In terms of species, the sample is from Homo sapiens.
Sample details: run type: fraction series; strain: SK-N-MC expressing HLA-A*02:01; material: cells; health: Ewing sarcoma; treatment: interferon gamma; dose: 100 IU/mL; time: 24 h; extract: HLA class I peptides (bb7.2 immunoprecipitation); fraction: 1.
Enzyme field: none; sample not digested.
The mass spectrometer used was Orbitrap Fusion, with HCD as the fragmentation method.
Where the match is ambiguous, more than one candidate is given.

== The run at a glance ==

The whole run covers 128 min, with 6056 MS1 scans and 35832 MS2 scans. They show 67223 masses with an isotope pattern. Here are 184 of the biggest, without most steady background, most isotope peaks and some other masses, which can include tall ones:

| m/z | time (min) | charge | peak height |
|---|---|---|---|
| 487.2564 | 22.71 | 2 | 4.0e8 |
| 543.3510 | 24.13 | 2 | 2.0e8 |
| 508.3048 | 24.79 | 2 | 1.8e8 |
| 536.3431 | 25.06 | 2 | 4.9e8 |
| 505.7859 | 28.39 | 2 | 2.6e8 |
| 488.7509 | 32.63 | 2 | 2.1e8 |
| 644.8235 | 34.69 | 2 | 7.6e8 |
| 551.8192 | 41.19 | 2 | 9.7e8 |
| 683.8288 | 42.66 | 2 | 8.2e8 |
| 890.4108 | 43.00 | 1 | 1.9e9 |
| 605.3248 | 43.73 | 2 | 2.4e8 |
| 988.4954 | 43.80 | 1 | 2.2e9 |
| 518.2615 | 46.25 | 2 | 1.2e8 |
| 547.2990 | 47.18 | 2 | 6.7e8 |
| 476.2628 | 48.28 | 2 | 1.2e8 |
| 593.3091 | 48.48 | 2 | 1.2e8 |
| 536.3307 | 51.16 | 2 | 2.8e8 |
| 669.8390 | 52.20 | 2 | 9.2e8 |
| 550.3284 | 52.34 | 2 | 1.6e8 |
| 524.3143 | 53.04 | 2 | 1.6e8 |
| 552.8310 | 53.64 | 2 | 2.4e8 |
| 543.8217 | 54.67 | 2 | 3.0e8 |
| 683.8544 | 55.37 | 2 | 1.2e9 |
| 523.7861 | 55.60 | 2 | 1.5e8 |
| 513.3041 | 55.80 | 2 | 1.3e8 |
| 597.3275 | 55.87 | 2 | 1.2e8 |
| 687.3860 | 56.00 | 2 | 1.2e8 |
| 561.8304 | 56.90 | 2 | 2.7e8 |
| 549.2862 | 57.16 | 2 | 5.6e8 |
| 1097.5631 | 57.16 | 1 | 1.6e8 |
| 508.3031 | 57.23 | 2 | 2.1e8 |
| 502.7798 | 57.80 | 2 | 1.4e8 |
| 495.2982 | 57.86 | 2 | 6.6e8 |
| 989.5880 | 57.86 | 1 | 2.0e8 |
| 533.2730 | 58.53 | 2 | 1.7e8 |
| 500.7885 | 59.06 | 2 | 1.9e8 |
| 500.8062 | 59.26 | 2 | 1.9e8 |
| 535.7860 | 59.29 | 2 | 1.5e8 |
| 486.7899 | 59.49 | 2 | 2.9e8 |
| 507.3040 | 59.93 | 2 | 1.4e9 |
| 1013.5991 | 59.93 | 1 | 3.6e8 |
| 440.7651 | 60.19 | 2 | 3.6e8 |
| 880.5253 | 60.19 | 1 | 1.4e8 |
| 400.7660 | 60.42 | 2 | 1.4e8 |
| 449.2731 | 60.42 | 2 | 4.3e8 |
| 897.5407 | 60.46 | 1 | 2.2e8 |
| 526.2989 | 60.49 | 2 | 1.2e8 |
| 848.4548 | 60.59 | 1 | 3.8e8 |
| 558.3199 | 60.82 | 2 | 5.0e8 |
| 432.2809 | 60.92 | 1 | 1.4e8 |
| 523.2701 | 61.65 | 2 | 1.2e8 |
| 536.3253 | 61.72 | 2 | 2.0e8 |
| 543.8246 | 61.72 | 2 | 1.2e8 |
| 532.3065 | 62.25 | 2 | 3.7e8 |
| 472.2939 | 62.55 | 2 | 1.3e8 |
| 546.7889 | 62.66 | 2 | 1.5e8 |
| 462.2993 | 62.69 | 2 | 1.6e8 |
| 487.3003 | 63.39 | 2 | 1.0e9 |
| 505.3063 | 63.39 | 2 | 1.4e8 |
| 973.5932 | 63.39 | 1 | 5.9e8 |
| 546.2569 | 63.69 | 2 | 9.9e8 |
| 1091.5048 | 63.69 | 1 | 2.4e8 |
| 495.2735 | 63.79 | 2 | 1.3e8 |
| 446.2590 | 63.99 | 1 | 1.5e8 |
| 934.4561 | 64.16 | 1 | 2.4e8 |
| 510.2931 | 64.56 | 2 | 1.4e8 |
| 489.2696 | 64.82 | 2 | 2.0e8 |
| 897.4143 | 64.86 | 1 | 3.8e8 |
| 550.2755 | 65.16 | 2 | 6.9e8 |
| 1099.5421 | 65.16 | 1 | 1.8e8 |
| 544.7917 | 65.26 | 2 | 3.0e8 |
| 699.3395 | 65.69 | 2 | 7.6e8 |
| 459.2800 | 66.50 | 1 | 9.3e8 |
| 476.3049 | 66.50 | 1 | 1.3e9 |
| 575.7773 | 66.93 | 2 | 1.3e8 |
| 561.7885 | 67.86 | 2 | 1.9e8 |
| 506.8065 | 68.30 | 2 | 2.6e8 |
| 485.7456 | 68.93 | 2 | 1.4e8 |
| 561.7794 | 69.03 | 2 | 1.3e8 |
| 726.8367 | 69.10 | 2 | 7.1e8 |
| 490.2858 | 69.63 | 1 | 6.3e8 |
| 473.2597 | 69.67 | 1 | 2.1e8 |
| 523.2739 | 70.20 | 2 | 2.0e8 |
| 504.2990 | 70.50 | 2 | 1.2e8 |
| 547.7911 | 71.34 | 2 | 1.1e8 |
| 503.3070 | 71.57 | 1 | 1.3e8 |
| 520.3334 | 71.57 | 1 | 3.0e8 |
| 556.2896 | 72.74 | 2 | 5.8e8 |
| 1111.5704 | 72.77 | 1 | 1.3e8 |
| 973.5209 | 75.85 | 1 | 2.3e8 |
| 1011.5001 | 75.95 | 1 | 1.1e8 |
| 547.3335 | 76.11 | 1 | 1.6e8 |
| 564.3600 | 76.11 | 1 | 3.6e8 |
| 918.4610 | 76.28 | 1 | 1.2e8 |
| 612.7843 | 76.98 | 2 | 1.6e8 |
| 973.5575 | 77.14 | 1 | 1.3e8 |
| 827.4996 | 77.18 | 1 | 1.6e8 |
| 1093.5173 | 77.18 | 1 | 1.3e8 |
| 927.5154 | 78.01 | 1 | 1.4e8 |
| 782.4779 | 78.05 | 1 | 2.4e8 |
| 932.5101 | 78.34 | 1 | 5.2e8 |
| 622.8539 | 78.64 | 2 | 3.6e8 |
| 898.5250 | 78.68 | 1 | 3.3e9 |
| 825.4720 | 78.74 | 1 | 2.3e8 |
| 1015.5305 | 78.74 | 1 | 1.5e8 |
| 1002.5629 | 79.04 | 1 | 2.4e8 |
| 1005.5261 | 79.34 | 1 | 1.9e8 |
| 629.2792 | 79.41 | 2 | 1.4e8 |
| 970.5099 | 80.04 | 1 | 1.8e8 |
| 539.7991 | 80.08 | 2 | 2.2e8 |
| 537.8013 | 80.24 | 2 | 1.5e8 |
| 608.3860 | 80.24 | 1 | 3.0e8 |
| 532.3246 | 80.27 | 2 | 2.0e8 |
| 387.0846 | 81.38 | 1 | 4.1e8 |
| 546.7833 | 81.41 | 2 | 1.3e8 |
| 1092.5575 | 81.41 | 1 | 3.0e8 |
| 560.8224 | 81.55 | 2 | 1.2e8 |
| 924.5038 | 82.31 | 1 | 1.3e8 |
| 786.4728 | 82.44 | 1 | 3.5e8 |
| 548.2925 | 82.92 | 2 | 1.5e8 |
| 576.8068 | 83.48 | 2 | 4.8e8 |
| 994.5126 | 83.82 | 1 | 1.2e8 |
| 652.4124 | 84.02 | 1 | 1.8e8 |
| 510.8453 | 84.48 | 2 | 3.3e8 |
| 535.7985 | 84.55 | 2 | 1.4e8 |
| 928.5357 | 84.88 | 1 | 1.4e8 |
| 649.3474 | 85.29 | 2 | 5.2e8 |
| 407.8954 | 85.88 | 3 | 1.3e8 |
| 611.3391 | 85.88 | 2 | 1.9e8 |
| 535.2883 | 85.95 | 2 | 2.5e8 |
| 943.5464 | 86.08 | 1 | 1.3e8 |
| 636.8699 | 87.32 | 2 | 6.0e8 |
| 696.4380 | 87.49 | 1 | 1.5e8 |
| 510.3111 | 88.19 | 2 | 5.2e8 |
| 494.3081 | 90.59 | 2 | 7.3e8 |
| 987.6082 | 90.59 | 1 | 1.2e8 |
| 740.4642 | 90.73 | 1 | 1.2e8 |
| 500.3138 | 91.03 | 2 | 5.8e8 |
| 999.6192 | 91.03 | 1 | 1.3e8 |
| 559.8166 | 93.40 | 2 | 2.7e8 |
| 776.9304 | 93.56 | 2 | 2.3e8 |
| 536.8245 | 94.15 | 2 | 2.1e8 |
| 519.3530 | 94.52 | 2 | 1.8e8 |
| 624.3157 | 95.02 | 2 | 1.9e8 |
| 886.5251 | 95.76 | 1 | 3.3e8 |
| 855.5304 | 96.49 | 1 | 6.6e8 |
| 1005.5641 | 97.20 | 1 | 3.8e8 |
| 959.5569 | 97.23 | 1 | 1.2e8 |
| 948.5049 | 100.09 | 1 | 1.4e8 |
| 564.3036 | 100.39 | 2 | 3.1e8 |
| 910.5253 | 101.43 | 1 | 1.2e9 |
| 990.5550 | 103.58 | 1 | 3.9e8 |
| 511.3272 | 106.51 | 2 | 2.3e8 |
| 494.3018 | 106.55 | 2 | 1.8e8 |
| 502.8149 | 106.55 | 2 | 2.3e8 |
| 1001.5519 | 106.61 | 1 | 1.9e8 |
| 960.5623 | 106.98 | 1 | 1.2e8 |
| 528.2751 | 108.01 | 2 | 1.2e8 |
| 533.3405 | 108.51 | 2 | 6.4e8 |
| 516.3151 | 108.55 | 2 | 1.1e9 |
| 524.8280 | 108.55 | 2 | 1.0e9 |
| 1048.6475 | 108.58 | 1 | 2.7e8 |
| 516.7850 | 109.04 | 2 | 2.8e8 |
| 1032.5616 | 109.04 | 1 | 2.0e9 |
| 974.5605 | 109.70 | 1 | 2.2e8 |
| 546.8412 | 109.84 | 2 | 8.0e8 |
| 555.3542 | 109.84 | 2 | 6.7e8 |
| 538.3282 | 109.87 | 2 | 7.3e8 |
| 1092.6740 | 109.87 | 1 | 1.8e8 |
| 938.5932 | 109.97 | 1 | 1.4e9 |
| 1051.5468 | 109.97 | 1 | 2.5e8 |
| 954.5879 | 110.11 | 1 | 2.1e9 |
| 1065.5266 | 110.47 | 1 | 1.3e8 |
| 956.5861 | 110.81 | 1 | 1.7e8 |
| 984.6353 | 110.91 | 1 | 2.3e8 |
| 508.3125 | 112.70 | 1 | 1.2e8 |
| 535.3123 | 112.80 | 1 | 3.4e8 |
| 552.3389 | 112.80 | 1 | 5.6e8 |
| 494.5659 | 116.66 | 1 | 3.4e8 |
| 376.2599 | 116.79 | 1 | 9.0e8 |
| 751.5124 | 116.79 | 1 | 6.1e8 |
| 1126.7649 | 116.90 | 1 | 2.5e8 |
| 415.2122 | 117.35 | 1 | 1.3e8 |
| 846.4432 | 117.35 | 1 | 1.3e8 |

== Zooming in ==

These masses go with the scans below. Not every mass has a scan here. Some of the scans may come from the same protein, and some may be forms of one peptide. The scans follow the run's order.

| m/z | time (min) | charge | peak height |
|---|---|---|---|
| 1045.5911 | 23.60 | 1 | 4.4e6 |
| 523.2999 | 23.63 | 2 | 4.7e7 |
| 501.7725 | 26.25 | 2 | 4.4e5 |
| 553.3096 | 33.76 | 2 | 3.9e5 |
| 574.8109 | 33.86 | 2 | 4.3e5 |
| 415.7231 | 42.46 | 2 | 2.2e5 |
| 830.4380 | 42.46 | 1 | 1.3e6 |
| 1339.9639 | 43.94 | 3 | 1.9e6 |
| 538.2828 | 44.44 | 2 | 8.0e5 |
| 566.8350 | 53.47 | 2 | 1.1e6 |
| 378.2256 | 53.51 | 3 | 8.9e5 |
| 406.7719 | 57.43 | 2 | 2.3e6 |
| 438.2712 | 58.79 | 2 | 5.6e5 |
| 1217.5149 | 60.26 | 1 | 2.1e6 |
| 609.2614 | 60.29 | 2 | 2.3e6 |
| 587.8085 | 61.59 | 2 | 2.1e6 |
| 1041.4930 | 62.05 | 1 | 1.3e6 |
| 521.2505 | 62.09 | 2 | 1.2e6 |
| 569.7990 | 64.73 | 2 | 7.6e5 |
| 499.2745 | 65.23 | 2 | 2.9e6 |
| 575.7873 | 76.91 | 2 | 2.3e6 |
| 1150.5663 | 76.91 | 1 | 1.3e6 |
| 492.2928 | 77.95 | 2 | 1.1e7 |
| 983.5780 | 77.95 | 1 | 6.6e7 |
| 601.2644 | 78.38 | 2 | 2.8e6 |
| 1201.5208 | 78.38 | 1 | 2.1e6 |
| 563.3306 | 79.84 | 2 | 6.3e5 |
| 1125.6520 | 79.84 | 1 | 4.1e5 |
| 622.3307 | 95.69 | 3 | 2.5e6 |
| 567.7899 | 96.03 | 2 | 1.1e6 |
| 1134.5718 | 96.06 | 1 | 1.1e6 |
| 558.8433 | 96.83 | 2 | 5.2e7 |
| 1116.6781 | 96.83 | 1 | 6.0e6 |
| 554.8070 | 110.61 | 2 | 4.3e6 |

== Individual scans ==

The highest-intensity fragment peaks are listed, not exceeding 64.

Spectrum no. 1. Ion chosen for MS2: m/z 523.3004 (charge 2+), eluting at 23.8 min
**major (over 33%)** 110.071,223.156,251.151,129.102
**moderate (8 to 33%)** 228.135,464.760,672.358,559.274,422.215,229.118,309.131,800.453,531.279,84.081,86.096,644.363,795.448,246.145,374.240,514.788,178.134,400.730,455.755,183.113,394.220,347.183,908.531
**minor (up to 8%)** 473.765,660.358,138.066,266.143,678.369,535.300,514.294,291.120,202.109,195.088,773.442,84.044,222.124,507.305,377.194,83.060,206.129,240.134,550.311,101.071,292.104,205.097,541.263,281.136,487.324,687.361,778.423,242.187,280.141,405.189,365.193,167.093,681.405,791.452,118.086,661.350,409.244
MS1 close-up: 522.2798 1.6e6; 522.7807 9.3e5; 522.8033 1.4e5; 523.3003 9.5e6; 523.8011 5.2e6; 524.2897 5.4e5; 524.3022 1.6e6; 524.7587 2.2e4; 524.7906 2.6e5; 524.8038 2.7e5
Fragment ions: 118.09 is y_1 +V | 246.15 is y_2 +Q | 374.24 is y_3 +K | 487.32 is y_4 +I | 681.41 is y_6 +GH | 795.45 is y_7 +N | 908.53 is y_8 +L | 251.15 is b_2 +HL | 365.19 is b_3 +N | 422.22 is b_4 +G | 559.27 is b_5 +H | 280.14 is b_5^2+ | 672.36 is b_6 +I | 800.45 is b_7 +K | 400.73 is b_7^2+ | 464.76 is b_8^2+ +Q | 228.14 is y_2-18 | 229.12 is y_2-17 | 778.42 is y_7-17 | 347.18 is b_3-18 | 405.19 is b_4-17 | 541.26 is b_5-18 | 455.76 is b_8-18^2+ | 223.16 is a_2 | 394.22 is a_4 | 531.28 is a_5 | 644.36 is a_6 | 514.29 is prec-18^2+ | 514.79 is prec-17^2+ | 167.09 is int(GH-28) | 195.09 is int(GH) | 242.19 is int(IK) | 309.13 is int(NGH) | 507.31 is int(HIKQ) | 84.04 is imm. Q-17 | 84.08 is imm. K-17 | 86.10 is imm. L/I | 101.07 is imm. Q | 110.07 is imm. H
Best hit: HLNGHIKQV
P(correct): 99%
Source protein: POZ-, AT hook-, and zinc finger-containing protein 1 (PATZ1, Q9HBE1)

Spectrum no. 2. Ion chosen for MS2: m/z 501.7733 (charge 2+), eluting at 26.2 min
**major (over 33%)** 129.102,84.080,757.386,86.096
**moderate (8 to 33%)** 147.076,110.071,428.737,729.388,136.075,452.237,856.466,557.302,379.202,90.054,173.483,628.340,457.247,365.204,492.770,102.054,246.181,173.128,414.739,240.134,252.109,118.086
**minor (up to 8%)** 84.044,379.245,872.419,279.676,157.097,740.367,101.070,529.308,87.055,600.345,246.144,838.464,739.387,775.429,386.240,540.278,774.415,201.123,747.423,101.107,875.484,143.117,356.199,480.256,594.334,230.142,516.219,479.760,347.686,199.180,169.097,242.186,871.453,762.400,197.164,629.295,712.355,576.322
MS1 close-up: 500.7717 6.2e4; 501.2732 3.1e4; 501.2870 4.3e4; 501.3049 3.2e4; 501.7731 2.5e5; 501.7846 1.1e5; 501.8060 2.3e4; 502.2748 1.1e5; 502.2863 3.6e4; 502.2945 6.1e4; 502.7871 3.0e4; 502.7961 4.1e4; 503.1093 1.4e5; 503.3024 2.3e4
Fragment ions: 90.05 is y_1 +A | 147.08 is y_2 +G | 246.14 is y_3 +V | 242.19 is b_2 +KL | 379.25 is b_3 +H | 594.33 is b_5 +NT | 379.20 is b_6^2+ +Y | 856.47 is b_7 +V | 428.74 is b_7^2+ | 457.25 is b_8^2+ +G | 576.32 is b_5-18 | 739.39 is b_6-18 | 740.37 is b_6-17 | 101.11 is a_1 | 492.77 is prec-18^2+ | 516.22 is int(HNTY) | 84.08 is imm. K-17 | 86.10 is imm. L/I | 87.06 is imm. N | 110.07 is imm. H | 136.08 is imm. Y
Best hit: KLHNTYVGA
P(correct): 99%
Source protein: Tyrosine-protein phosphatase non-receptor type 13 (PTPN13, Q12923)

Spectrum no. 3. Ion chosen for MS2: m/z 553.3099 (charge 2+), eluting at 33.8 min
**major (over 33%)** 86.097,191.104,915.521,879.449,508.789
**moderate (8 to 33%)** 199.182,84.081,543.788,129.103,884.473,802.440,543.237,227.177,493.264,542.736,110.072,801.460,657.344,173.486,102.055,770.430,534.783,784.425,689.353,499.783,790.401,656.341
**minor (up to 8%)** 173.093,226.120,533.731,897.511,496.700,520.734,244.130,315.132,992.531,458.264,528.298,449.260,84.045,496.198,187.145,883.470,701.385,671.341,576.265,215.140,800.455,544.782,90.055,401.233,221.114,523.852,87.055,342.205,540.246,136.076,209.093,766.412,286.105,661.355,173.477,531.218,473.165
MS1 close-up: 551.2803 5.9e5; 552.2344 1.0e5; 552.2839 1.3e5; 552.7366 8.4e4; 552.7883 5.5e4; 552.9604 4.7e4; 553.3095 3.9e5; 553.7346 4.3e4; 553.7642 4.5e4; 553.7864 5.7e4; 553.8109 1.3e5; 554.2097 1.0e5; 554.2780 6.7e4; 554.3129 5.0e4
Fragment ions: 90.06 is y_1 +A | 191.10 is y_2 +T | 879.45 is y_9 | 992.53 is y_10 +I | 227.18 is b_2 +II | 342.21 is b_3 +D | 701.39 is b_7 | 802.44 is b_8 +T | 915.52 is b_9 +I | 458.26 is b_9^2+ | 508.79 is b_10^2+ +T | 173.09 is y_2-18 | 784.43 is b_8-18 | 897.51 is b_9-18 | 449.26 is b_9-18^2+ | 499.78 is b_10-18^2+ | 199.18 is a_2 | 187.15 is int(TI-28) | 215.14 is int(TI) | 244.13 is int(DK) | 84.08 is imm. K-17 | 86.10 is imm. L/I
Best hit: IIDKSGSTITA
P(correct): 99%
Source protein: AP-3 complex subunit mu-2 (AP3M2, P53677)

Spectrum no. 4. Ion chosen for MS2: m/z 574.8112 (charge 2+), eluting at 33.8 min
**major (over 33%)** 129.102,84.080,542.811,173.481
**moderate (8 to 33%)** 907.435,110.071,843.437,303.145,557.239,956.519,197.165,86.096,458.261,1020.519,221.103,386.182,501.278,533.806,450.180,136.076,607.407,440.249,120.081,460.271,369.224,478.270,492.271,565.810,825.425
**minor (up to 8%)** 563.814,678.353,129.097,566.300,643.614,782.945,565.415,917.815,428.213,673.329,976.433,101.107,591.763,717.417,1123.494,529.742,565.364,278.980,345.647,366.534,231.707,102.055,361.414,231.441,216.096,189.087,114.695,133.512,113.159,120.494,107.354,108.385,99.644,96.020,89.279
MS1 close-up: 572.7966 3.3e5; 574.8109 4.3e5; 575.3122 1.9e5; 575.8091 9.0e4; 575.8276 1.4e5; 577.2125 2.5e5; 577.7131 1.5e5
Fragment ions: 303.15 is y_2 +HF | 450.18 is y_3 +M[Oxidation] | 907.44 is y_7 | 1020.52 is y_8 +L | 458.26 is b_4 | 492.27 is b_8^2+ | 386.18 is y_3-64 | 843.44 is y_7-64 | 956.52 is y_8-64 | 440.25 is b_4-18 | 101.11 is a_1 | 542.81 is prec-64^2+ | 565.81 is prec-18^2+ | 566.30 is prec-17^2+ | 84.08 is imm. K-17 | 86.10 is imm. L/I | 102.06 is imm. E | 110.07 is imm. H | 120.08 is imm. F
Best hit: KLSEKIM[Oxidation]HF
P(correct): 99%
Source protein: ATP-dependent RNA helicase DDX1 (DDX1, Q92499)

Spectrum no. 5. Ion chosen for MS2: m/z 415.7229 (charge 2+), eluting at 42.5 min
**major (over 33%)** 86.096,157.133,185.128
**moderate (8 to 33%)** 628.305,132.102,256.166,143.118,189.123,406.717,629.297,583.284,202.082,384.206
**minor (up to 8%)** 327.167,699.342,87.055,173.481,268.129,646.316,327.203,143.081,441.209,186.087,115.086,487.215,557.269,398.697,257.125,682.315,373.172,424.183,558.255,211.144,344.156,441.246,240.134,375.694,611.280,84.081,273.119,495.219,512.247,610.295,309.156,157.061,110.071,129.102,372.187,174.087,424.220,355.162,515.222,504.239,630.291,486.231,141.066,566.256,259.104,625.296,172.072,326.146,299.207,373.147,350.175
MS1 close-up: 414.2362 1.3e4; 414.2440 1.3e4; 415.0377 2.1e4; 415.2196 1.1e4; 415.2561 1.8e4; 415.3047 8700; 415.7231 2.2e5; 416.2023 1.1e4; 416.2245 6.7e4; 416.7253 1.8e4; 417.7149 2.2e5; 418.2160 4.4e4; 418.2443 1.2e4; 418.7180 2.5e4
Fragment ions: 132.10 is y_1 +I | 189.12 is y_2 +G | 504.24 is y_5 +NSN | 646.32 is y_7 +AA | 185.13 is b_2 +AL | 256.17 is b_3 +A | 327.20 is b_4 +A | 441.25 is b_5 +N | 699.34 is b_8 +SNG | 372.19 is y_4-18 | 373.17 is y_4-17 | 486.23 is y_5-18 | 487.22 is y_5-17 | 557.27 is y_6-18 | 558.26 is y_6-17 | 628.31 is y_7-18 | 424.22 is b_5-17 | 625.30 is b_7-17 | 682.32 is b_8-17 | 157.13 is a_2 | 299.21 is a_4 | 406.72 is prec-18^2+ | 115.09 is int(AA-28) | 143.08 is int(AA) | 172.07 is int(NG) | 174.09 is int(NS-28) | 186.09 is int(AN) | 202.08 is int(NS) | 257.13 is int(AAN) | 259.10 is int(SNG) | 273.12 is int(ANS) | 344.16 is int(AANS) | 373.15 is int(NSNG) | 86.10 is imm. L/I | 87.06 is imm. N
Best hit: ALAANSNGI
P(correct): 99%
Source protein: POZ-, AT hook-, and zinc finger-containing protein 1 (PATZ1, Q9HBE1)

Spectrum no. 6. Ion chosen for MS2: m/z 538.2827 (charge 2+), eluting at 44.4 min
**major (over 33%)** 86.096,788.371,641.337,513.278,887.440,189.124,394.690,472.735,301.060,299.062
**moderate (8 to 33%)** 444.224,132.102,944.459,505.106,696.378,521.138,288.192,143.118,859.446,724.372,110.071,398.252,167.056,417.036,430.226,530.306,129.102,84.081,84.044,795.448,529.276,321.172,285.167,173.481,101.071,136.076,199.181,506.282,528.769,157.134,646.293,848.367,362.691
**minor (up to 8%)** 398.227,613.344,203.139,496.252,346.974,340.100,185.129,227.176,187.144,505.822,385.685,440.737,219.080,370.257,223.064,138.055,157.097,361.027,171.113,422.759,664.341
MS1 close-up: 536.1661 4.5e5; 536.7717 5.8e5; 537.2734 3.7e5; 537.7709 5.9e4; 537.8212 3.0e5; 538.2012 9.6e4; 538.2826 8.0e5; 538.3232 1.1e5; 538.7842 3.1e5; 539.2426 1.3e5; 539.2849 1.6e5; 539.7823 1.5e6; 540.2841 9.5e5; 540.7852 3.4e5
Fragment ions: 132.10 is y_1 +L | 189.12 is y_2 +G | 288.19 is y_3 +V | 285.17 is b_2 +RQ | 398.25 is b_3 +I | 513.28 is b_4 +D | 641.34 is b_5 +Q | 321.17 is b_5^2+ | 788.37 is b_6 +M[Oxidation] | 394.69 is b_6^2+ | 887.44 is b_7 +V | 444.22 is b_7^2+ | 944.46 is b_8 +G | 472.74 is b_8^2+ | 171.11 is y_2-18 | 496.25 is b_4-17 | 724.37 is b_6-64 | 385.69 is b_6-18^2+ | 370.26 is a_3 | 613.34 is a_5 | 859.45 is a_7 | 506.28 is prec-64^2+ | 529.28 is prec-18^2+ | 129.10 is int(VG-28) | 157.10 is int(VG) | 84.04 is imm. Q-17 | 86.10 is imm. L/I | 101.07 is imm. Q
Best hit: RQIDQM[Oxidation]VGL
P(correct): 99%
Source protein: ER degradation-enhancing alpha-mannosidase-like protein 1 (EDEM1, Q92611)

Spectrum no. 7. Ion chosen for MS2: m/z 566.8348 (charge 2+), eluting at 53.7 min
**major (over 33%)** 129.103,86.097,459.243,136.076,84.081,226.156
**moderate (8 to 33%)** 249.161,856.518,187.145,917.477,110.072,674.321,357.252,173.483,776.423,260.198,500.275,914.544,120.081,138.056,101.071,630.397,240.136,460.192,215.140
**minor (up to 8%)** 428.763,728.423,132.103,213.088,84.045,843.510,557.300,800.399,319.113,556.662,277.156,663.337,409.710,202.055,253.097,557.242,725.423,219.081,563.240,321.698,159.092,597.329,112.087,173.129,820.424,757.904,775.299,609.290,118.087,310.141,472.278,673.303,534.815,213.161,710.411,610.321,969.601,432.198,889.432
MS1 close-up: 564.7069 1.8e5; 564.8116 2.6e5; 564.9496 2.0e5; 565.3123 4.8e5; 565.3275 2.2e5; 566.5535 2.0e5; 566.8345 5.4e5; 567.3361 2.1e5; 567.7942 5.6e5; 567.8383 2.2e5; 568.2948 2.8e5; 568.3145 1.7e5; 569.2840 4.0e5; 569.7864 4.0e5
Fragment ions: 132.10 is y_1 +L | 260.20 is y_2 +K | 357.25 is y_3 +P | 728.42 is y_6 +EEL | 856.52 is y_7 +K | 428.76 is y_7^2+ | 969.60 is y_8 +I | 277.16 is b_2 +YI | 663.34 is b_5 +KEE | 776.42 is b_6 +L | 710.41 is y_6-18 | 249.16 is a_2 | 500.28 is int(IKEE) | 84.05 is imm. E-18 | 84.08 is imm. K-17 | 86.10 is imm. L/I | 136.08 is imm. Y
Best hit: YIKEELPKL
P(correct): 99%
Source protein: Tyrosine-protein phosphatase non-receptor type 13 (PTPN13, Q12923)

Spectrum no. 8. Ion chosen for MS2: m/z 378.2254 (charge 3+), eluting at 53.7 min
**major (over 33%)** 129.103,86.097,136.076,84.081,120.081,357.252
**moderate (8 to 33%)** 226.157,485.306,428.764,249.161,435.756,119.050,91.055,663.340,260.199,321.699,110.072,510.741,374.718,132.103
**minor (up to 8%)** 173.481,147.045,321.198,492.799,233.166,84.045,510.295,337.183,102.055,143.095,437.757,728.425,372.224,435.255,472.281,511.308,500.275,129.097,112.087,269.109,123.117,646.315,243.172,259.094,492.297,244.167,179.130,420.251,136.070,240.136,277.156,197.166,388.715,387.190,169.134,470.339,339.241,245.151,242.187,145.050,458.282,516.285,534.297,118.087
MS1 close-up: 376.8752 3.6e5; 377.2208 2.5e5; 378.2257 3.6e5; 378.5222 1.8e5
The same neutral mass as scan 7, at another charge and at about the same time. Shared peaks include scan 7's b_2, b_5, y_1, y_2, y_3, y_6 and y_7^2+.
Fragment ions: 132.10 is y_1 +L | 260.20 is y_2 +K | 357.25 is y_3 +P | 179.13 is y_3^2+ | 470.34 is y_4 +L | 728.43 is y_6 +EE | 428.76 is y_7^2+ +K | 485.31 is y_8^2+ +I | 277.16 is b_2 +YI | 534.30 is b_4 +KE | 663.34 is b_5 +E | 388.72 is b_6^2+ +L | 242.19 is y_2-18 | 243.17 is y_2-17 | 339.24 is y_3-18 | 420.25 is y_7-17^2+ | 516.29 is b_4-18 | 646.32 is b_5-17 | 249.16 is a_2 | 372.22 is prec-18^3+ | 226.16 is int(PK) | 259.09 is int(EE) | 387.19 is int(KEE) | 500.28 is int(IKEE) | 84.05 is imm. E-18 | 84.08 is imm. K-17 | 86.10 is imm. L/I | 102.06 is imm. E | 136.08 is imm. Y
Best hit: YIKEELPKL
P(correct): 99%
Source protein: Tyrosine-protein phosphatase non-receptor type 13 (PTPN13, Q12923)

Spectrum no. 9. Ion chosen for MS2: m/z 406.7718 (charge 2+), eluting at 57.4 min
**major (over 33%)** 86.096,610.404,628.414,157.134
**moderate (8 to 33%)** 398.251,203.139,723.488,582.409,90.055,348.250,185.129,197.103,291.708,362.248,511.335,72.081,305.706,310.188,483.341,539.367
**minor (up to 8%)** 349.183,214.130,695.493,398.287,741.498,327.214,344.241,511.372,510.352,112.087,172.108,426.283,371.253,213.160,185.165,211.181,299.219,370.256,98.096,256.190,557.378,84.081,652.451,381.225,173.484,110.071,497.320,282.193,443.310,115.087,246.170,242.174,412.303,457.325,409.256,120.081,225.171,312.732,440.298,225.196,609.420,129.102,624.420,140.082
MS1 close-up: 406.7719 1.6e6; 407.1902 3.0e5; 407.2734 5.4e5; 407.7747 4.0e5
Fragment ions: 90.06 is y_1 +A | 203.14 is y_2 +L | 628.41 is y_6 | 741.50 is y_7 +L | 371.25 is y_7^2+ | 185.13 is b_2 +AL | 398.25 is b_4 +GR | 511.34 is b_5 +I | 610.40 is b_6 +V | 305.71 is b_6^2+ | 723.49 is b_7 +L | 362.25 is b_7^2+ | 381.23 is b_4-17 | 157.13 is a_2 | 370.26 is a_4 | 483.34 is a_5 | 582.41 is a_6 | 695.49 is a_7 | 185.17 is int(IV-28) | 213.16 is int(IV) | 214.13 is int(GR) | 327.21 is int(LGR) | 426.28 is int(GRIV) | 440.30 is int(LGRI) | 72.08 is imm. V | 86.10 is imm. L/I | 112.09 is imm. R-17
Best hit: ALGRIVLA
P(correct): 95%
Source protein: ATP-binding cassette sub-family D member 3 (ABCD3, P28288)

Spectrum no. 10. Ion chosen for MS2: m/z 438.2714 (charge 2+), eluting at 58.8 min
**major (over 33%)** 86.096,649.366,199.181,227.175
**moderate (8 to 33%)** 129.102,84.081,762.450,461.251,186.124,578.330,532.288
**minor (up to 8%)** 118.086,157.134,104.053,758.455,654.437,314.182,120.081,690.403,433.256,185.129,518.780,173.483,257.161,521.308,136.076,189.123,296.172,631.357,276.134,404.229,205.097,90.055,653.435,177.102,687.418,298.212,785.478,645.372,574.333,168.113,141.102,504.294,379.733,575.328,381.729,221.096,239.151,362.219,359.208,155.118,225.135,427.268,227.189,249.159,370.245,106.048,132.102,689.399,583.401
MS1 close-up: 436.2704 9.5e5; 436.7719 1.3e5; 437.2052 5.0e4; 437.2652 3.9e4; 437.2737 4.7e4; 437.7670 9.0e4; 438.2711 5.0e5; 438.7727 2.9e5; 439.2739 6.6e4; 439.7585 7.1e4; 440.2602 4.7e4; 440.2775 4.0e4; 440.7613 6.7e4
Fragment ions: 118.09 is y_1 +V | 189.12 is y_2 +A | 521.31 is y_5 +KGF | 578.33 is y_6 +G | 649.37 is y_7 +A | 762.45 is y_8 +L | 381.73 is y_8^2+ | 227.18 is b_2 +LL | 298.21 is b_3 +A | 687.42 is b_7 | 758.46 is b_8 +A | 379.73 is b_8^2+ | 199.18 is a_2 | 157.13 is int(LA-28) | 177.10 is int(GF-28) | 185.13 is int(LA) | 186.12 is int(GK) | 205.10 is int(GF) | 257.16 is int(AGK) | 276.13 is int(GFA) | 314.18 is int(AGKG) | 370.25 is int(LAGK) | 404.23 is int(KGFA) | 84.08 is imm. K-17 | 86.10 is imm. L/I | 120.08 is imm. F
Best hit: LLAGKGFAV
P(correct): 99%
Source protein: Acyl-coenzyme A thioesterase 1 (ACOT1, Q86TX2) (or a close relative)

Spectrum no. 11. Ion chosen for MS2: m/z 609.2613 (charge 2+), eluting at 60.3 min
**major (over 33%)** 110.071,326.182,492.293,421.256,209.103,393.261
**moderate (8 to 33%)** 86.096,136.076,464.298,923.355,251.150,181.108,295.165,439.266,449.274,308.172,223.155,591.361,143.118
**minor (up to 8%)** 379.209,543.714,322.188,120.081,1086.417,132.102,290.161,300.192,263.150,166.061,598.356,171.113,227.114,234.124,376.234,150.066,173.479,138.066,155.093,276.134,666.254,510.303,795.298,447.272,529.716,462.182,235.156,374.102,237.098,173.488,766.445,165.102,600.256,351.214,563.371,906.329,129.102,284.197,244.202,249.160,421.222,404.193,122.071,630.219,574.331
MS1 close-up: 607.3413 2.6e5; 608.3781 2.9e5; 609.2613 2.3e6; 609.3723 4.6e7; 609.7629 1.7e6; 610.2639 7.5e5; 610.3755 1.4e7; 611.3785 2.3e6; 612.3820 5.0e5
Fragment ions: 132.10 is y_1 +L | 295.17 is y_2 +Y | 276.13 is b_2 +FQ | 404.19 is b_3 +Q | 666.25 is b_5 +DM[Oxidation] | 795.30 is b_6 +E | 923.36 is b_7 +Q | 1086.42 is b_8 +Y | 906.33 is b_7-17 | 600.26 is prec-18^2+ | 86.10 is imm. L/I | 120.08 is imm. F | 136.08 is imm. Y
Best hit: FQQDM[Oxidation]EQYL
P(correct): 99%
Source protein: Dysbindin (DTNBP1, Q96EV8)

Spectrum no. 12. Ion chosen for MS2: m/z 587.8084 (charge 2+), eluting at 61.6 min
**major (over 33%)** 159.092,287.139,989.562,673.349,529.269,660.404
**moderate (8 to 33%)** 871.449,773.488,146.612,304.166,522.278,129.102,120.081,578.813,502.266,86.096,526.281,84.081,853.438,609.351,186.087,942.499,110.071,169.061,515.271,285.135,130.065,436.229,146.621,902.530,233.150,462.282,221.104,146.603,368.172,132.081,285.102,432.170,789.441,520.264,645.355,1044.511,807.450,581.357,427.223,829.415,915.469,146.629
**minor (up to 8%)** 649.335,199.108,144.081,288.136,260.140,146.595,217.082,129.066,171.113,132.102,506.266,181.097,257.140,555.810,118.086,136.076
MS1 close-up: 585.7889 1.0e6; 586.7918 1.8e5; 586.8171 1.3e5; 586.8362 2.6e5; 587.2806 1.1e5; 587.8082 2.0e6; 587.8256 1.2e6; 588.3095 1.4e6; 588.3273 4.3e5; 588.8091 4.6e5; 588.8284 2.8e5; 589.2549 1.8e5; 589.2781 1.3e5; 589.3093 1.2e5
Fragment ions: 118.09 is y_1 +V | 304.17 is y_2 +W | 502.27 is y_4 +PT | 649.34 is y_5 +F | 526.28 is b_4 | 673.35 is b_5 +F | 871.45 is b_7 +PT | 436.23 is b_7^2+ | 529.27 is b_8^2+ +W | 462.28 is b_4-64 | 609.35 is b_5-64 | 807.45 is b_7-64 | 853.44 is b_7-18 | 427.22 is b_7-18^2+ | 520.26 is b_8-18^2+ | 645.36 is a_5 | 555.81 is prec-64^2+ | 432.17 is int(M[Oxidation]HF) | 84.08 is imm. K-17 | 86.10 is imm. L/I | 110.07 is imm. H | 120.08 is imm. F | 159.09 is imm. W
Best hit: KIM[Oxidation]HFPTWV
P(correct): 99%
Source protein: ATP-dependent RNA helicase DDX1 (DDX1, Q92499)
Probably co-isolated: GQSELASRLTL, 2+, precursor 587.83. Ions: 132.10 is y_1 | 186.09 is b_2 | 233.15 is y_2 | 660.40 is y_6 | 773.49 is y_7 | 829.42 is b_8 | 902.53 is y_8 | 942.50 is b_9 | 989.56 is y_9

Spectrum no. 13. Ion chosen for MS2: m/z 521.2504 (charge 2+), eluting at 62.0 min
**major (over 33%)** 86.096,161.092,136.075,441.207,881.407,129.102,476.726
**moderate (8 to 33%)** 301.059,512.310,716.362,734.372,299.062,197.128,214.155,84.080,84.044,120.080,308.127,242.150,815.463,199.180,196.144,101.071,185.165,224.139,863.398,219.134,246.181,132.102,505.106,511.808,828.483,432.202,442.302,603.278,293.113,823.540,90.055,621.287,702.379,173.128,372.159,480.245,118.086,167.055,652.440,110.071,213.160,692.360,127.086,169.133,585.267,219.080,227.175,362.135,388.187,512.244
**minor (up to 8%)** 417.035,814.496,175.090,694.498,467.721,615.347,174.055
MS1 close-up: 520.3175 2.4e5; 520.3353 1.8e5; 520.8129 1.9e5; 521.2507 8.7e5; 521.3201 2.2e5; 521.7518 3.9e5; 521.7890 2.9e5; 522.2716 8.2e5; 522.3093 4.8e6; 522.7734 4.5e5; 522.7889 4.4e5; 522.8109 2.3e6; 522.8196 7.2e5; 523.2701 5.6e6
Fragment ions: 90.06 is y_1 +A | 161.09 is y_2 +A | 308.13 is y_3 +M[Oxidation] | 242.15 is b_2 +QL | 621.29 is b_5 +YES | 734.37 is b_6 +L | 881.41 is b_7 +M[Oxidation] | 224.14 is b_2-18 | 388.19 is b_3-17 | 603.28 is b_5-18 | 716.36 is b_6-18 | 863.40 is b_7-18 | 101.07 is a_1 | 214.16 is a_2 | 512.24 is prec-18^2+ | 219.08 is int(M[Oxidation]A) | 293.11 is int(YE) | 84.04 is imm. E-18 | 86.10 is imm. L/I | 136.08 is imm. Y
Best hit: QLYESLM[Oxidation]AA
P(correct): 99%
Source protein: Protein MIX23 (MIX23, Q4VC31)

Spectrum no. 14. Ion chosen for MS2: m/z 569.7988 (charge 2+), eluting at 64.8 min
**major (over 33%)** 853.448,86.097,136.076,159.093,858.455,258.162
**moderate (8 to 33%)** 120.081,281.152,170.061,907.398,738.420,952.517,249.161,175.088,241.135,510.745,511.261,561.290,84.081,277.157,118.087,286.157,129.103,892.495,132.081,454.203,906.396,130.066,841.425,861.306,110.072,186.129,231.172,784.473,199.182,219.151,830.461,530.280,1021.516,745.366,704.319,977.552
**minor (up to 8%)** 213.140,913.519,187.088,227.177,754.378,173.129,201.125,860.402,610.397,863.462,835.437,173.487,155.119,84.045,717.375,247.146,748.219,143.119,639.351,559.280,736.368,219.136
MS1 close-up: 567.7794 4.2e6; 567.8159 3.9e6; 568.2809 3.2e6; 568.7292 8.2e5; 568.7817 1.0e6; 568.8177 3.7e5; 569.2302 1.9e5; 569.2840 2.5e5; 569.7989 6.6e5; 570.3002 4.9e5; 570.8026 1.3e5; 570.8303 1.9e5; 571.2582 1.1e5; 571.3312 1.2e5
Fragment ions: 118.09 is y_1 +V | 281.15 is y_2 +Y | 738.42 is y_6 | 853.45 is y_7 +D | 952.52 is y_8 +V | 286.16 is b_2 +WV | 745.37 is b_6 | 858.46 is b_7 +I | 1021.52 is b_8 +Y | 511.26 is b_8^2+ | 835.44 is y_7-18 | 841.43 is b_7-17 | 258.16 is a_2 | 717.38 is a_6 | 830.46 is a_7 | 561.29 is prec-17^2+ | 249.16 is int(IY-28) | 277.16 is int(IY) | 86.10 is imm. L/I | 136.08 is imm. Y | 159.09 is imm. W
Best hit: WVDSRTIYV
P(correct): 99%
Source protein: Phospholipid-transporting ATPase IH (ATP11A, P98196)

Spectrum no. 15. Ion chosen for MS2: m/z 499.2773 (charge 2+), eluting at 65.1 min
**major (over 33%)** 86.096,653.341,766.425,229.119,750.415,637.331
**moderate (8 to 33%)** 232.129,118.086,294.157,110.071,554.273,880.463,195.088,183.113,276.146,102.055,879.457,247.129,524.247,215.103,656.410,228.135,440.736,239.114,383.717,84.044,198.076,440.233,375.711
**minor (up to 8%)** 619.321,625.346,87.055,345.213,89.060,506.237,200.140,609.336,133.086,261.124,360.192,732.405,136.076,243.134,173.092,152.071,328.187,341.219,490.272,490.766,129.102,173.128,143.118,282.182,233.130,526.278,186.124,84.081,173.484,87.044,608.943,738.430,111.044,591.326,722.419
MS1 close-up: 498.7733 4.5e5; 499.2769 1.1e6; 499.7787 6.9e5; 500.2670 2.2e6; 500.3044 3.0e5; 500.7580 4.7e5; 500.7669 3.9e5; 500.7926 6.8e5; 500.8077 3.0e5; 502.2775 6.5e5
Fragment ions: 118.09 is y_1 +V | 232.13 is y_2 +N | 345.21 is y_3 +I | 195.09 is b_2 +HG | 294.16 is b_3 +V | 554.27 is b_5 +PY | 653.34 is b_6 +V | 766.43 is b_7 +I | 383.72 is b_7^2+ | 880.46 is b_8 +N | 440.74 is b_8^2+ | 215.10 is y_2-17 | 328.19 is y_3-17 | 276.15 is b_3-18 | 526.28 is a_5 | 625.35 is a_6 | 738.43 is a_7 | 490.27 is prec-18^2+ | 490.77 is prec-17^2+ | 200.14 is int(IN-28) | 228.14 is int(IN) | 233.13 is int(PY-28) | 261.12 is int(PY) | 360.19 is int(VPY) | 86.10 is imm. L/I | 87.06 is imm. N | 110.07 is imm. H | 136.08 is imm. Y
Best hit: HGVPYVINV
P(correct): 99%
Source protein: ATP-dependent RNA helicase DDX1 (DDX1, Q92499)

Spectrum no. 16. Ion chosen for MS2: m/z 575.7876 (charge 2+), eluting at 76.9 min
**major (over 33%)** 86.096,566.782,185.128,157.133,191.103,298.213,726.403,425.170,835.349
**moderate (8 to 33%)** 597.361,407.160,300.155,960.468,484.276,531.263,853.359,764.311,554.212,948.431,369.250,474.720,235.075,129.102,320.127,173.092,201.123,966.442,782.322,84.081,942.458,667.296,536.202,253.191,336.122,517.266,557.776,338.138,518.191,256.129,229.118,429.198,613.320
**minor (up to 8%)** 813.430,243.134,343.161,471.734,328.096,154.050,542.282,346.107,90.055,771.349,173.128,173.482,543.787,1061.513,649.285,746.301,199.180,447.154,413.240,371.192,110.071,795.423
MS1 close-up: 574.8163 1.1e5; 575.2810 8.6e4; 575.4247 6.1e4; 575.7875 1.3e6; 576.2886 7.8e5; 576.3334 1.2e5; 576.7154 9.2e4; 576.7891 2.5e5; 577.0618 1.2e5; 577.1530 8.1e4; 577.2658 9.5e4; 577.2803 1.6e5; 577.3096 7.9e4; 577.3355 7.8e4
Fragment ions: 90.06 is y_1 +A | 191.10 is y_2 +T | 338.14 is y_3 +M[Oxidation] | 425.17 is y_4 +S | 554.21 is y_5 +E | 667.30 is y_6 +L | 782.32 is y_7 +D | 853.36 is y_8 +A | 966.44 is y_9 +I | 185.13 is b_2 +AL | 298.21 is b_3 +I | 369.25 is b_4 +A | 484.28 is b_5 +D | 597.36 is b_6 +L | 726.40 is b_7 +E | 813.43 is b_8 +S | 960.47 is b_9 +M[Oxidation] | 1061.51 is b_10 +T | 173.09 is y_2-18 | 320.13 is y_3-18 | 407.16 is y_4-18 | 536.20 is y_5-18 | 649.29 is y_6-18 | 764.31 is y_7-18 | 835.35 is y_8-18 | 948.43 is y_9-18 | 795.42 is b_8-18 | 942.46 is b_9-18 | 157.13 is a_2 | 543.79 is prec-64^2+ | 566.78 is prec-18^2+ | 201.12 is int(DL-28) | 229.12 is int(DL) | 235.08 is int(SM[Oxidation]) | 243.13 is int(LE) | 300.16 is int(IAD) | 336.12 is int(SM[Oxidation]T) | 413.24 is int(LIAD) | 429.20 is int(ADLE) | 86.10 is imm. L/I
Best hit: ALIADLESM[Oxidation]TA
P(correct): 99%
Source protein: Dysbindin (DTNBP1, Q96EV8)

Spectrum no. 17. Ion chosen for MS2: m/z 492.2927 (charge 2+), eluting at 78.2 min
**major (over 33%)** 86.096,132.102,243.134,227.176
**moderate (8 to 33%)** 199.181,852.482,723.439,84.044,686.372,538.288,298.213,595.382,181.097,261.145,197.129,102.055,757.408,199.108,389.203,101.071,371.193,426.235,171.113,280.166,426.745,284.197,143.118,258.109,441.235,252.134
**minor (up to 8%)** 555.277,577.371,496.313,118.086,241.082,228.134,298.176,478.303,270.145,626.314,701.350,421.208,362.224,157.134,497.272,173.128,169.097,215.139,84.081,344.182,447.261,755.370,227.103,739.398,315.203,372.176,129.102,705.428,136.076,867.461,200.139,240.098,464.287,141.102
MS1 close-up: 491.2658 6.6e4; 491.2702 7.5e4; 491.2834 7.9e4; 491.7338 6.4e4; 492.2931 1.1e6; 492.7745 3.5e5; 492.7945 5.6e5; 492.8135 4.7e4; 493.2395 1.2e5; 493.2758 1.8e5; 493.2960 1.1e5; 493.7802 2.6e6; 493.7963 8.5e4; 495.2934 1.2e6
Fragment ions: 132.10 is y_1 +L | 261.15 is y_2 +E | 389.20 is y_3 +Q | 686.37 is y_6 +PTV | 757.41 is y_7 +A | 227.18 is b_2 +IL | 298.21 is b_3 +A | 496.31 is b_5 +PT | 595.38 is b_6 +V | 723.44 is b_7 +Q | 852.48 is b_8 +E | 243.13 is y_2-18 | 371.19 is y_3-18 | 372.18 is y_3-17 | 739.40 is y_7-18 | 478.30 is b_5-18 | 577.37 is b_6-18 | 705.43 is b_7-18 | 199.18 is a_2 | 141.10 is int(AP-28) | 169.10 is int(AP) | 181.10 is int(PT-18) | 199.11 is int(PT) | 200.14 is int(VQ-28) | 228.13 is int(VQ) | 240.10 is int(QE-18) | 252.13 is int(APT-18) | 258.11 is int(QE) | 270.15 is int(APT) | 280.17 is int(PTV-18) | 298.18 is int(PTV) | 426.24 is int(PTVQ) | 555.28 is int(PTVQE) | 84.04 is imm. E-18 | 86.10 is imm. L/I | 101.07 is imm. Q | 102.06 is imm. E
Best hit: ILAPTVQEL
P(correct): 99%
Source protein: ATP-dependent RNA helicase DDX1 (DDX1, Q92499)
Probably co-isolated: GIIYPPPEV, 2+, precursor 492.77. Ions: 118.09 is y_1 | 171.11 is b_2 | 284.20 is b_3 | 344.18 is y_3 | 441.24 is y_4 | 447.26 is b_4 | 538.29 is y_5 | 701.35 is y_6 | 867.46 is b_8

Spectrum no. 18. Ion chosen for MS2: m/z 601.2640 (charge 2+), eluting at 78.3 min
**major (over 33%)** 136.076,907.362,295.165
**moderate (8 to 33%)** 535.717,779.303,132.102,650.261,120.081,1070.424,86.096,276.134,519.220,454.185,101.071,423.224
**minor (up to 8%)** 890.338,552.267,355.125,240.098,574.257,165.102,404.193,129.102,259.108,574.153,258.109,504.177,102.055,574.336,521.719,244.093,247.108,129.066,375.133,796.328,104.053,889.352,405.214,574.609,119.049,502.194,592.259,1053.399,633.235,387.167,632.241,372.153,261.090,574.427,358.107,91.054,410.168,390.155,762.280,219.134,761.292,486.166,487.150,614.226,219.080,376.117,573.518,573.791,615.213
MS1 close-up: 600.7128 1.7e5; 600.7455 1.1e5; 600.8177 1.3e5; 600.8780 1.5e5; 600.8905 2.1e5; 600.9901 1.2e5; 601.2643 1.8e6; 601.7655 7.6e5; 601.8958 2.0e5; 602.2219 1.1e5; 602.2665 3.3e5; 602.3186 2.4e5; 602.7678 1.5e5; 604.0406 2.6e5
Relative to scan 11, the neutral mass is about 15.99 Da lighter. Recurring here: that scan's b_2, b_3, y_1 and y_2. Shifted by that mass: scan 11's b_5 to 650.26, b_6 to 779.30, b_7 to 907.36, b_8 to 1070.42.
Fragment ions: 132.10 is y_1 +L | 295.17 is y_2 +Y | 423.22 is y_3 +Q | 552.27 is y_4 +E | 276.13 is b_2 +FQ | 404.19 is b_3 +Q | 519.22 is b_4 +D | 650.26 is b_5 +M | 779.30 is b_6 +E | 907.36 is b_7 +Q | 1070.42 is b_8 +Y | 405.21 is y_3-18 | 259.11 is b_2-17 | 387.17 is b_3-17 | 502.19 is b_4-17 | 633.24 is b_5-17 | 761.29 is b_6-18 | 762.28 is b_6-17 | 889.35 is b_7-18 | 890.34 is b_7-17 | 1053.40 is b_8-17 | 592.26 is prec-18^2+ | 240.10 is int(EQ-18) | 244.09 is int(QD) | 258.11 is int(EQ) | 261.09 is int(ME) | 358.11 is int(DME-18) | 372.15 is int(QQD) | 375.13 is int(QDM) | 376.12 is int(DME) | 504.18 is int(QDME) | 86.10 is imm. L/I | 101.07 is imm. Q | 102.06 is imm. E | 104.05 is imm. M | 120.08 is imm. F | 136.08 is imm. Y
Best hit: FQQDMEQYL
P(correct): 85%
Alternatives: QFQDMEQYL 10%
Source protein: Dysbindin (DTNBP1, Q96EV8)

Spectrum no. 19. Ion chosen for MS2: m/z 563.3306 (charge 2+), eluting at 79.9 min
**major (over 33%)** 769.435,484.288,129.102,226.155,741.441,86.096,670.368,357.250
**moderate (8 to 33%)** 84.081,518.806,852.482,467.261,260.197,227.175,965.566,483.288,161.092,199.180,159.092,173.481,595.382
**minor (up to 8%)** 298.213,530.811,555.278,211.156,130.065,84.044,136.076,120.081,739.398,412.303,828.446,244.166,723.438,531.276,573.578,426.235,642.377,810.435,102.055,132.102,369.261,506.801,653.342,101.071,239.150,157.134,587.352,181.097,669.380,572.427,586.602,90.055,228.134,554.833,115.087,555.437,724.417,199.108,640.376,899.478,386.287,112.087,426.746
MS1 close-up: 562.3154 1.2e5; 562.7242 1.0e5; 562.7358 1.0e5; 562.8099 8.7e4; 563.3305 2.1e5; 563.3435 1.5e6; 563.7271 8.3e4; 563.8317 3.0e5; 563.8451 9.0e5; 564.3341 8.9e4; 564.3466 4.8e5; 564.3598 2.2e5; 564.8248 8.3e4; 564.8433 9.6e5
Relative to scan 17, the neutral mass is about 142.08 Da heavier. The peaks in common include that scan's b_2, b_3, b_6, b_7 and b_8. Shifted by that mass: scan 17's y_3 to 531.28 (y_5 here), y_6 to 828.45 (y_8 here), y_7 to 899.48 (y_9 here).
Fragment ions: 90.06 is y_1 +A | 161.09 is y_2 +A | 531.28 is y_5 +QEL | 828.45 is y_8 +PTV | 899.48 is y_9 +A | 227.18 is b_2 +IL | 298.21 is b_3 +A | 595.38 is b_6 +PTV | 723.44 is b_7 +Q | 852.48 is b_8 +E | 965.57 is b_9 +L | 810.44 is y_8-18 | 199.18 is a_2 | 84.04 is imm. E-18 | 86.10 is imm. L/I | 101.07 is imm. Q | 102.06 is imm. E
Best hit: ILAPTVQELAA
P(correct): 99%
Source protein: ATP-dependent RNA helicase DDX1 (DDX1, Q92499)

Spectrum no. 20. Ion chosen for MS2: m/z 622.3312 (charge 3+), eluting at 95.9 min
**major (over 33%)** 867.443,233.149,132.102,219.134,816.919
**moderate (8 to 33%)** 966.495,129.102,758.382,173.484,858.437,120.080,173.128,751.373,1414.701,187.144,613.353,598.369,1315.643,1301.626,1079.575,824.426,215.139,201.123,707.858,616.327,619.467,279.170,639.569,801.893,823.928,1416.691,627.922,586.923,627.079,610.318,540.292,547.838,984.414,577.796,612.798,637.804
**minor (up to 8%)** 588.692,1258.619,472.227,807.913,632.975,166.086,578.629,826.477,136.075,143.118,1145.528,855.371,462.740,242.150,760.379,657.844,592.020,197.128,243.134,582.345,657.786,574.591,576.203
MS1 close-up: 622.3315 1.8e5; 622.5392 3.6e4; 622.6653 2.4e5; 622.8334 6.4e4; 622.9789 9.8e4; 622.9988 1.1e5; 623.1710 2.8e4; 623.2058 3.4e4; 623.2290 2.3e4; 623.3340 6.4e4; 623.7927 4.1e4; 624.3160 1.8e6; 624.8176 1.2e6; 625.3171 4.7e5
Fragment ions: no ion series assigned
Best hit: no peptide assigned

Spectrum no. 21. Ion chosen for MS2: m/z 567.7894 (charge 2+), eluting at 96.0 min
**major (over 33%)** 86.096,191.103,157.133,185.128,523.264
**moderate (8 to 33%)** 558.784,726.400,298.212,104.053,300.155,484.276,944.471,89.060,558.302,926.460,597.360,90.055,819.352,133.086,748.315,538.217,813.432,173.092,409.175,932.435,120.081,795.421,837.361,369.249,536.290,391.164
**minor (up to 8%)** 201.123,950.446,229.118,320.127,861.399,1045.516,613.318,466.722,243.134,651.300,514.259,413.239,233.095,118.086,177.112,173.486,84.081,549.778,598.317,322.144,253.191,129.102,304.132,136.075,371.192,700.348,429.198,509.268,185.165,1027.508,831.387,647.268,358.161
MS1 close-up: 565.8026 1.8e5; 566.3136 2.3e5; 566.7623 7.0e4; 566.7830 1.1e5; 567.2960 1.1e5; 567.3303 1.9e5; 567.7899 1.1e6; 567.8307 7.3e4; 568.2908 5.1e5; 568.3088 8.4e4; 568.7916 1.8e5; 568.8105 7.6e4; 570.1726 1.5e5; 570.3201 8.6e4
Relative to scan 16, this peptide measures about 16.00 Da lighter. Recurring here: scan 16's b_3, b_4, b_5, b_6, b_7, b_8, y_1 and y_2. Moved by the same mass: that scan's b_9 to 944.47, b_10 to 1045.52, y_3 to 322.14, y_4 to 409.18, y_5 to 538.22.
Fragment ions: 90.06 is y_1 +A | 191.10 is y_2 +T | 322.14 is y_3 +M | 409.18 is y_4 +S | 538.22 is y_5 +E | 651.30 is y_6 +L | 837.36 is y_8 +AD | 950.45 is y_9 +I | 185.13 is b_2 +AL | 298.21 is b_3 +I | 369.25 is b_4 +A | 484.28 is b_5 +D | 597.36 is b_6 +L | 726.40 is b_7 +E | 813.43 is b_8 +S | 944.47 is b_9 +M | 1045.52 is b_10 +T | 173.09 is y_2-18 | 304.13 is y_3-18 | 391.16 is y_4-18 | 748.32 is y_7-18 | 819.35 is y_8-18 | 932.44 is y_9-18 | 795.42 is b_8-18 | 926.46 is b_9-18 | 1027.51 is b_10-18 | 157.13 is a_2 | 558.78 is prec-18^2+ | 201.12 is int(DL-28) | 229.12 is int(DL) | 233.10 is int(MT) | 243.13 is int(LE) | 300.16 is int(IAD) | 320.13 is int(SMT) | 358.16 is int(DLE) | 413.24 is int(LIAD) | 429.20 is int(ADLE) | 86.10 is imm. L/I | 104.05 is imm. M
Best hit: ALIADLESMTA
P(correct): 99%
Source protein: Dysbindin (DTNBP1, Q96EV8)

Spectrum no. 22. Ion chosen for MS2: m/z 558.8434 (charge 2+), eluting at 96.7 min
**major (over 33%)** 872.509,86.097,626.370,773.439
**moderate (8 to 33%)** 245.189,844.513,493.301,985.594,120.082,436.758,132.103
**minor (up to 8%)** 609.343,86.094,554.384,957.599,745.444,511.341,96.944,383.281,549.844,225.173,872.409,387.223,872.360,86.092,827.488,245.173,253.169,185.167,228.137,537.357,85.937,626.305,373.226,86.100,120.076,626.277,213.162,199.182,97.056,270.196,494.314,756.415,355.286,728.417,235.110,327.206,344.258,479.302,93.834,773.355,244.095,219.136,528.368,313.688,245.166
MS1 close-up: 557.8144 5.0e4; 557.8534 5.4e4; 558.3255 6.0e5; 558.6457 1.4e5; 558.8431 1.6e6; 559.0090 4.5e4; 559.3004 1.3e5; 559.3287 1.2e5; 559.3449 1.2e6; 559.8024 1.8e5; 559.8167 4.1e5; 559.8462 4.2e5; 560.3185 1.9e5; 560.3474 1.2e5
Fragment ions: 132.10 is y_1 +L | 245.19 is y_2 +L | 344.26 is y_3 +V | 270.20 is b_2 +RL | 383.28 is b_3 +I | 511.34 is b_4 +Q | 626.37 is b_5 +D | 313.69 is b_5^2+ | 773.44 is b_6 +F | 387.22 is b_6^2+ | 872.51 is b_7 +V | 436.76 is b_7^2+ | 985.59 is b_8 +L | 493.30 is b_8^2+ | 253.17 is b_2-17 | 494.31 is b_4-17 | 609.34 is b_5-17 | 756.42 is b_6-17 | 355.29 is a_3 | 745.44 is a_6 | 844.51 is a_7 | 957.60 is a_8 | 549.84 is prec-18^2+ | 185.17 is int(VL-28) | 213.16 is int(VL) | 244.10 is int(QD) | 86.10 is imm. L/I | 120.08 is imm. F
Best hit: RLIQDFVLL
P(correct): 99%
Source protein: SH3 domain-binding protein 4 (SH3BP4, Q9P0V3)

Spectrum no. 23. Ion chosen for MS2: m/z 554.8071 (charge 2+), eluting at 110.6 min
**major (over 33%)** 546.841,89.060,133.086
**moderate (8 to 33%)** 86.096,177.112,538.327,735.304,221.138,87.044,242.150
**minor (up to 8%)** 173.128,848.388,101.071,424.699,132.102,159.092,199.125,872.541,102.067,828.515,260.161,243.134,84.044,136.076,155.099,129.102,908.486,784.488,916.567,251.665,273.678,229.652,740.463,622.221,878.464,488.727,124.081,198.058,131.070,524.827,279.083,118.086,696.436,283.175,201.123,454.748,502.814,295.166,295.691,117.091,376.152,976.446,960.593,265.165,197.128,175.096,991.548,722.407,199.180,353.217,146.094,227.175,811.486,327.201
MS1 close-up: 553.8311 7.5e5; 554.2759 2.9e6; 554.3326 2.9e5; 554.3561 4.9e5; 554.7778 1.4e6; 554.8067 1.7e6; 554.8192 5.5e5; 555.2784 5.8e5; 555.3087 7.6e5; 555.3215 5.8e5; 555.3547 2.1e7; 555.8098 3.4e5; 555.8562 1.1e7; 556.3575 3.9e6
Fragment ions: 132.10 is y_1 +L | 295.17 is y_2 +Y | 722.41 is y_6 | 908.49 is y_7 +W | 454.75 is y_7^2+ | 201.12 is b_2 +SL | 260.16 is y_4-17^2+ | 173.13 is a_2 | 86.10 is imm. L/I | 136.08 is imm. Y | 159.09 is imm. W
Best hit: SLWDALKYL
P(correct): 90%
Source protein: Beta-galactosidase-1-like protein 2 (GLB1L2, Q8IW92)
Probably co-isolated: M[Oxidation]MLDDLLQL, 2+, precursor 554.28. Ions: 279.08 is b_2 | 622.22 is b_5 | 735.30 is b_6 | 848.39 is b_7 | 976.45 is b_8

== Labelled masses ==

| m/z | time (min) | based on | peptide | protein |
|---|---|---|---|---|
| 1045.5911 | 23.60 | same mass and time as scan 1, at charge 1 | HLNGHIKQV | PATZ1 |
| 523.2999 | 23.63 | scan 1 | HLNGHIKQV | PATZ1 |
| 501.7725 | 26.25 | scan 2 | KLHNTYVGA | PTPN13 |
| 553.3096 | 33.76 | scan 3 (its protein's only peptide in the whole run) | IIDKSGSTITA | AP3M2 (rests on one peptide) |
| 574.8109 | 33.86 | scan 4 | KLSEKIM[Oxidation]HF | DDX1 |
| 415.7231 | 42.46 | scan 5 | ALAANSNGI | PATZ1 |
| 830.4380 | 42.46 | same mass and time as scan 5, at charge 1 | ALAANSNGI | PATZ1 |
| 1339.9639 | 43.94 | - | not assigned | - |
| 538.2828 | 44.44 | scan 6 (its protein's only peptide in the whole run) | RQIDQM[Oxidation]VGL | EDEM1 (rests on one peptide) |
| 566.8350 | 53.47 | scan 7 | YIKEELPKL | PTPN13 |
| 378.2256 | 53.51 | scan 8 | YIKEELPKL | PTPN13 |
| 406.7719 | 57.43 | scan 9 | ALGRIVLA | ABCD3 |
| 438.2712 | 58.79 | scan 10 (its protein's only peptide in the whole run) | LLAGKGFAV | ACOT1 (or a close relative) (rests on one peptide) |
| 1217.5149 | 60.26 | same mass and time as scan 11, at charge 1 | FQQDM[Oxidation]EQYL | DTNBP1 |
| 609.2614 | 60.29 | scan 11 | FQQDM[Oxidation]EQYL | DTNBP1 |
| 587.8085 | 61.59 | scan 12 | KIM[Oxidation]HFPTWV | DDX1 |
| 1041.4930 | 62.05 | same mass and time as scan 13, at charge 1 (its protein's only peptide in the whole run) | QLYESLM[Oxidation]AA | MIX23 (rests on one peptide) |
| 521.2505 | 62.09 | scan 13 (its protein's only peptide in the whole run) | QLYESLM[Oxidation]AA | MIX23 (rests on one peptide) |
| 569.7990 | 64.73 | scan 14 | WVDSRTIYV | ATP11A |
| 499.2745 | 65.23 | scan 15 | HGVPYVINV | DDX1 |
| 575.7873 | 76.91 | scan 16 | ALIADLESM[Oxidation]TA | DTNBP1 |
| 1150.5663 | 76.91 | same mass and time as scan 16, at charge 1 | ALIADLESM[Oxidation]TA | DTNBP1 |
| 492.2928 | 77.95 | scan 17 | ILAPTVQEL | DDX1 |
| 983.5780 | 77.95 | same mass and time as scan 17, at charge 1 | ILAPTVQEL | DDX1 |
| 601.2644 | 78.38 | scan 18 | FQQDMEQYL | DTNBP1 |
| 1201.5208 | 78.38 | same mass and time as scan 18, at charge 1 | FQQDMEQYL | DTNBP1 |
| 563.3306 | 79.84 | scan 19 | ILAPTVQELAA | DDX1 |
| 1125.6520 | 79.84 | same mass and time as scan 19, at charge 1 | ILAPTVQELAA | DDX1 |
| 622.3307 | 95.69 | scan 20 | not assigned | - |
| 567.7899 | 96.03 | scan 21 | ALIADLESMTA | DTNBP1 |
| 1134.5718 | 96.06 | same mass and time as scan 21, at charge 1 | ALIADLESMTA | DTNBP1 |
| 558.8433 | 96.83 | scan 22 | RLIQDFVLL | SH3BP4 |
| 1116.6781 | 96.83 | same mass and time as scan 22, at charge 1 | RLIQDFVLL | SH3BP4 |
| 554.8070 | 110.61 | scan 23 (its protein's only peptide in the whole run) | SLWDALKYL | GLB1L2 (rests on one peptide) |

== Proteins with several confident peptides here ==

- Scans 1 and 5: 2 peptides of POZ-, AT hook-, and zinc finger-containing protein 1 (PATZ1, Q9HBE1). These scans cover residues 194-202 and 427-435 of its 687 residues.
- Scans 2, 7 and 8: 2 peptides of Tyrosine-protein phosphatase non-receptor type 13 (PTPN13, Q12923). These scans cover residues 742-757 of its 2485 residues.
- Scans 4, 12, 15, 17 and 19: 5 peptides of ATP-dependent RNA helicase DDX1 (DDX1, Q92499). These scans cover residues 417-429, 582-590 and 707-717 of its 740 residues.
- Scans 11, 16, 18 and 21: 2 peptides of Dysbindin (DTNBP1, Q96EV8). These scans cover residues 106-116 and 203-211 of its 351 residues.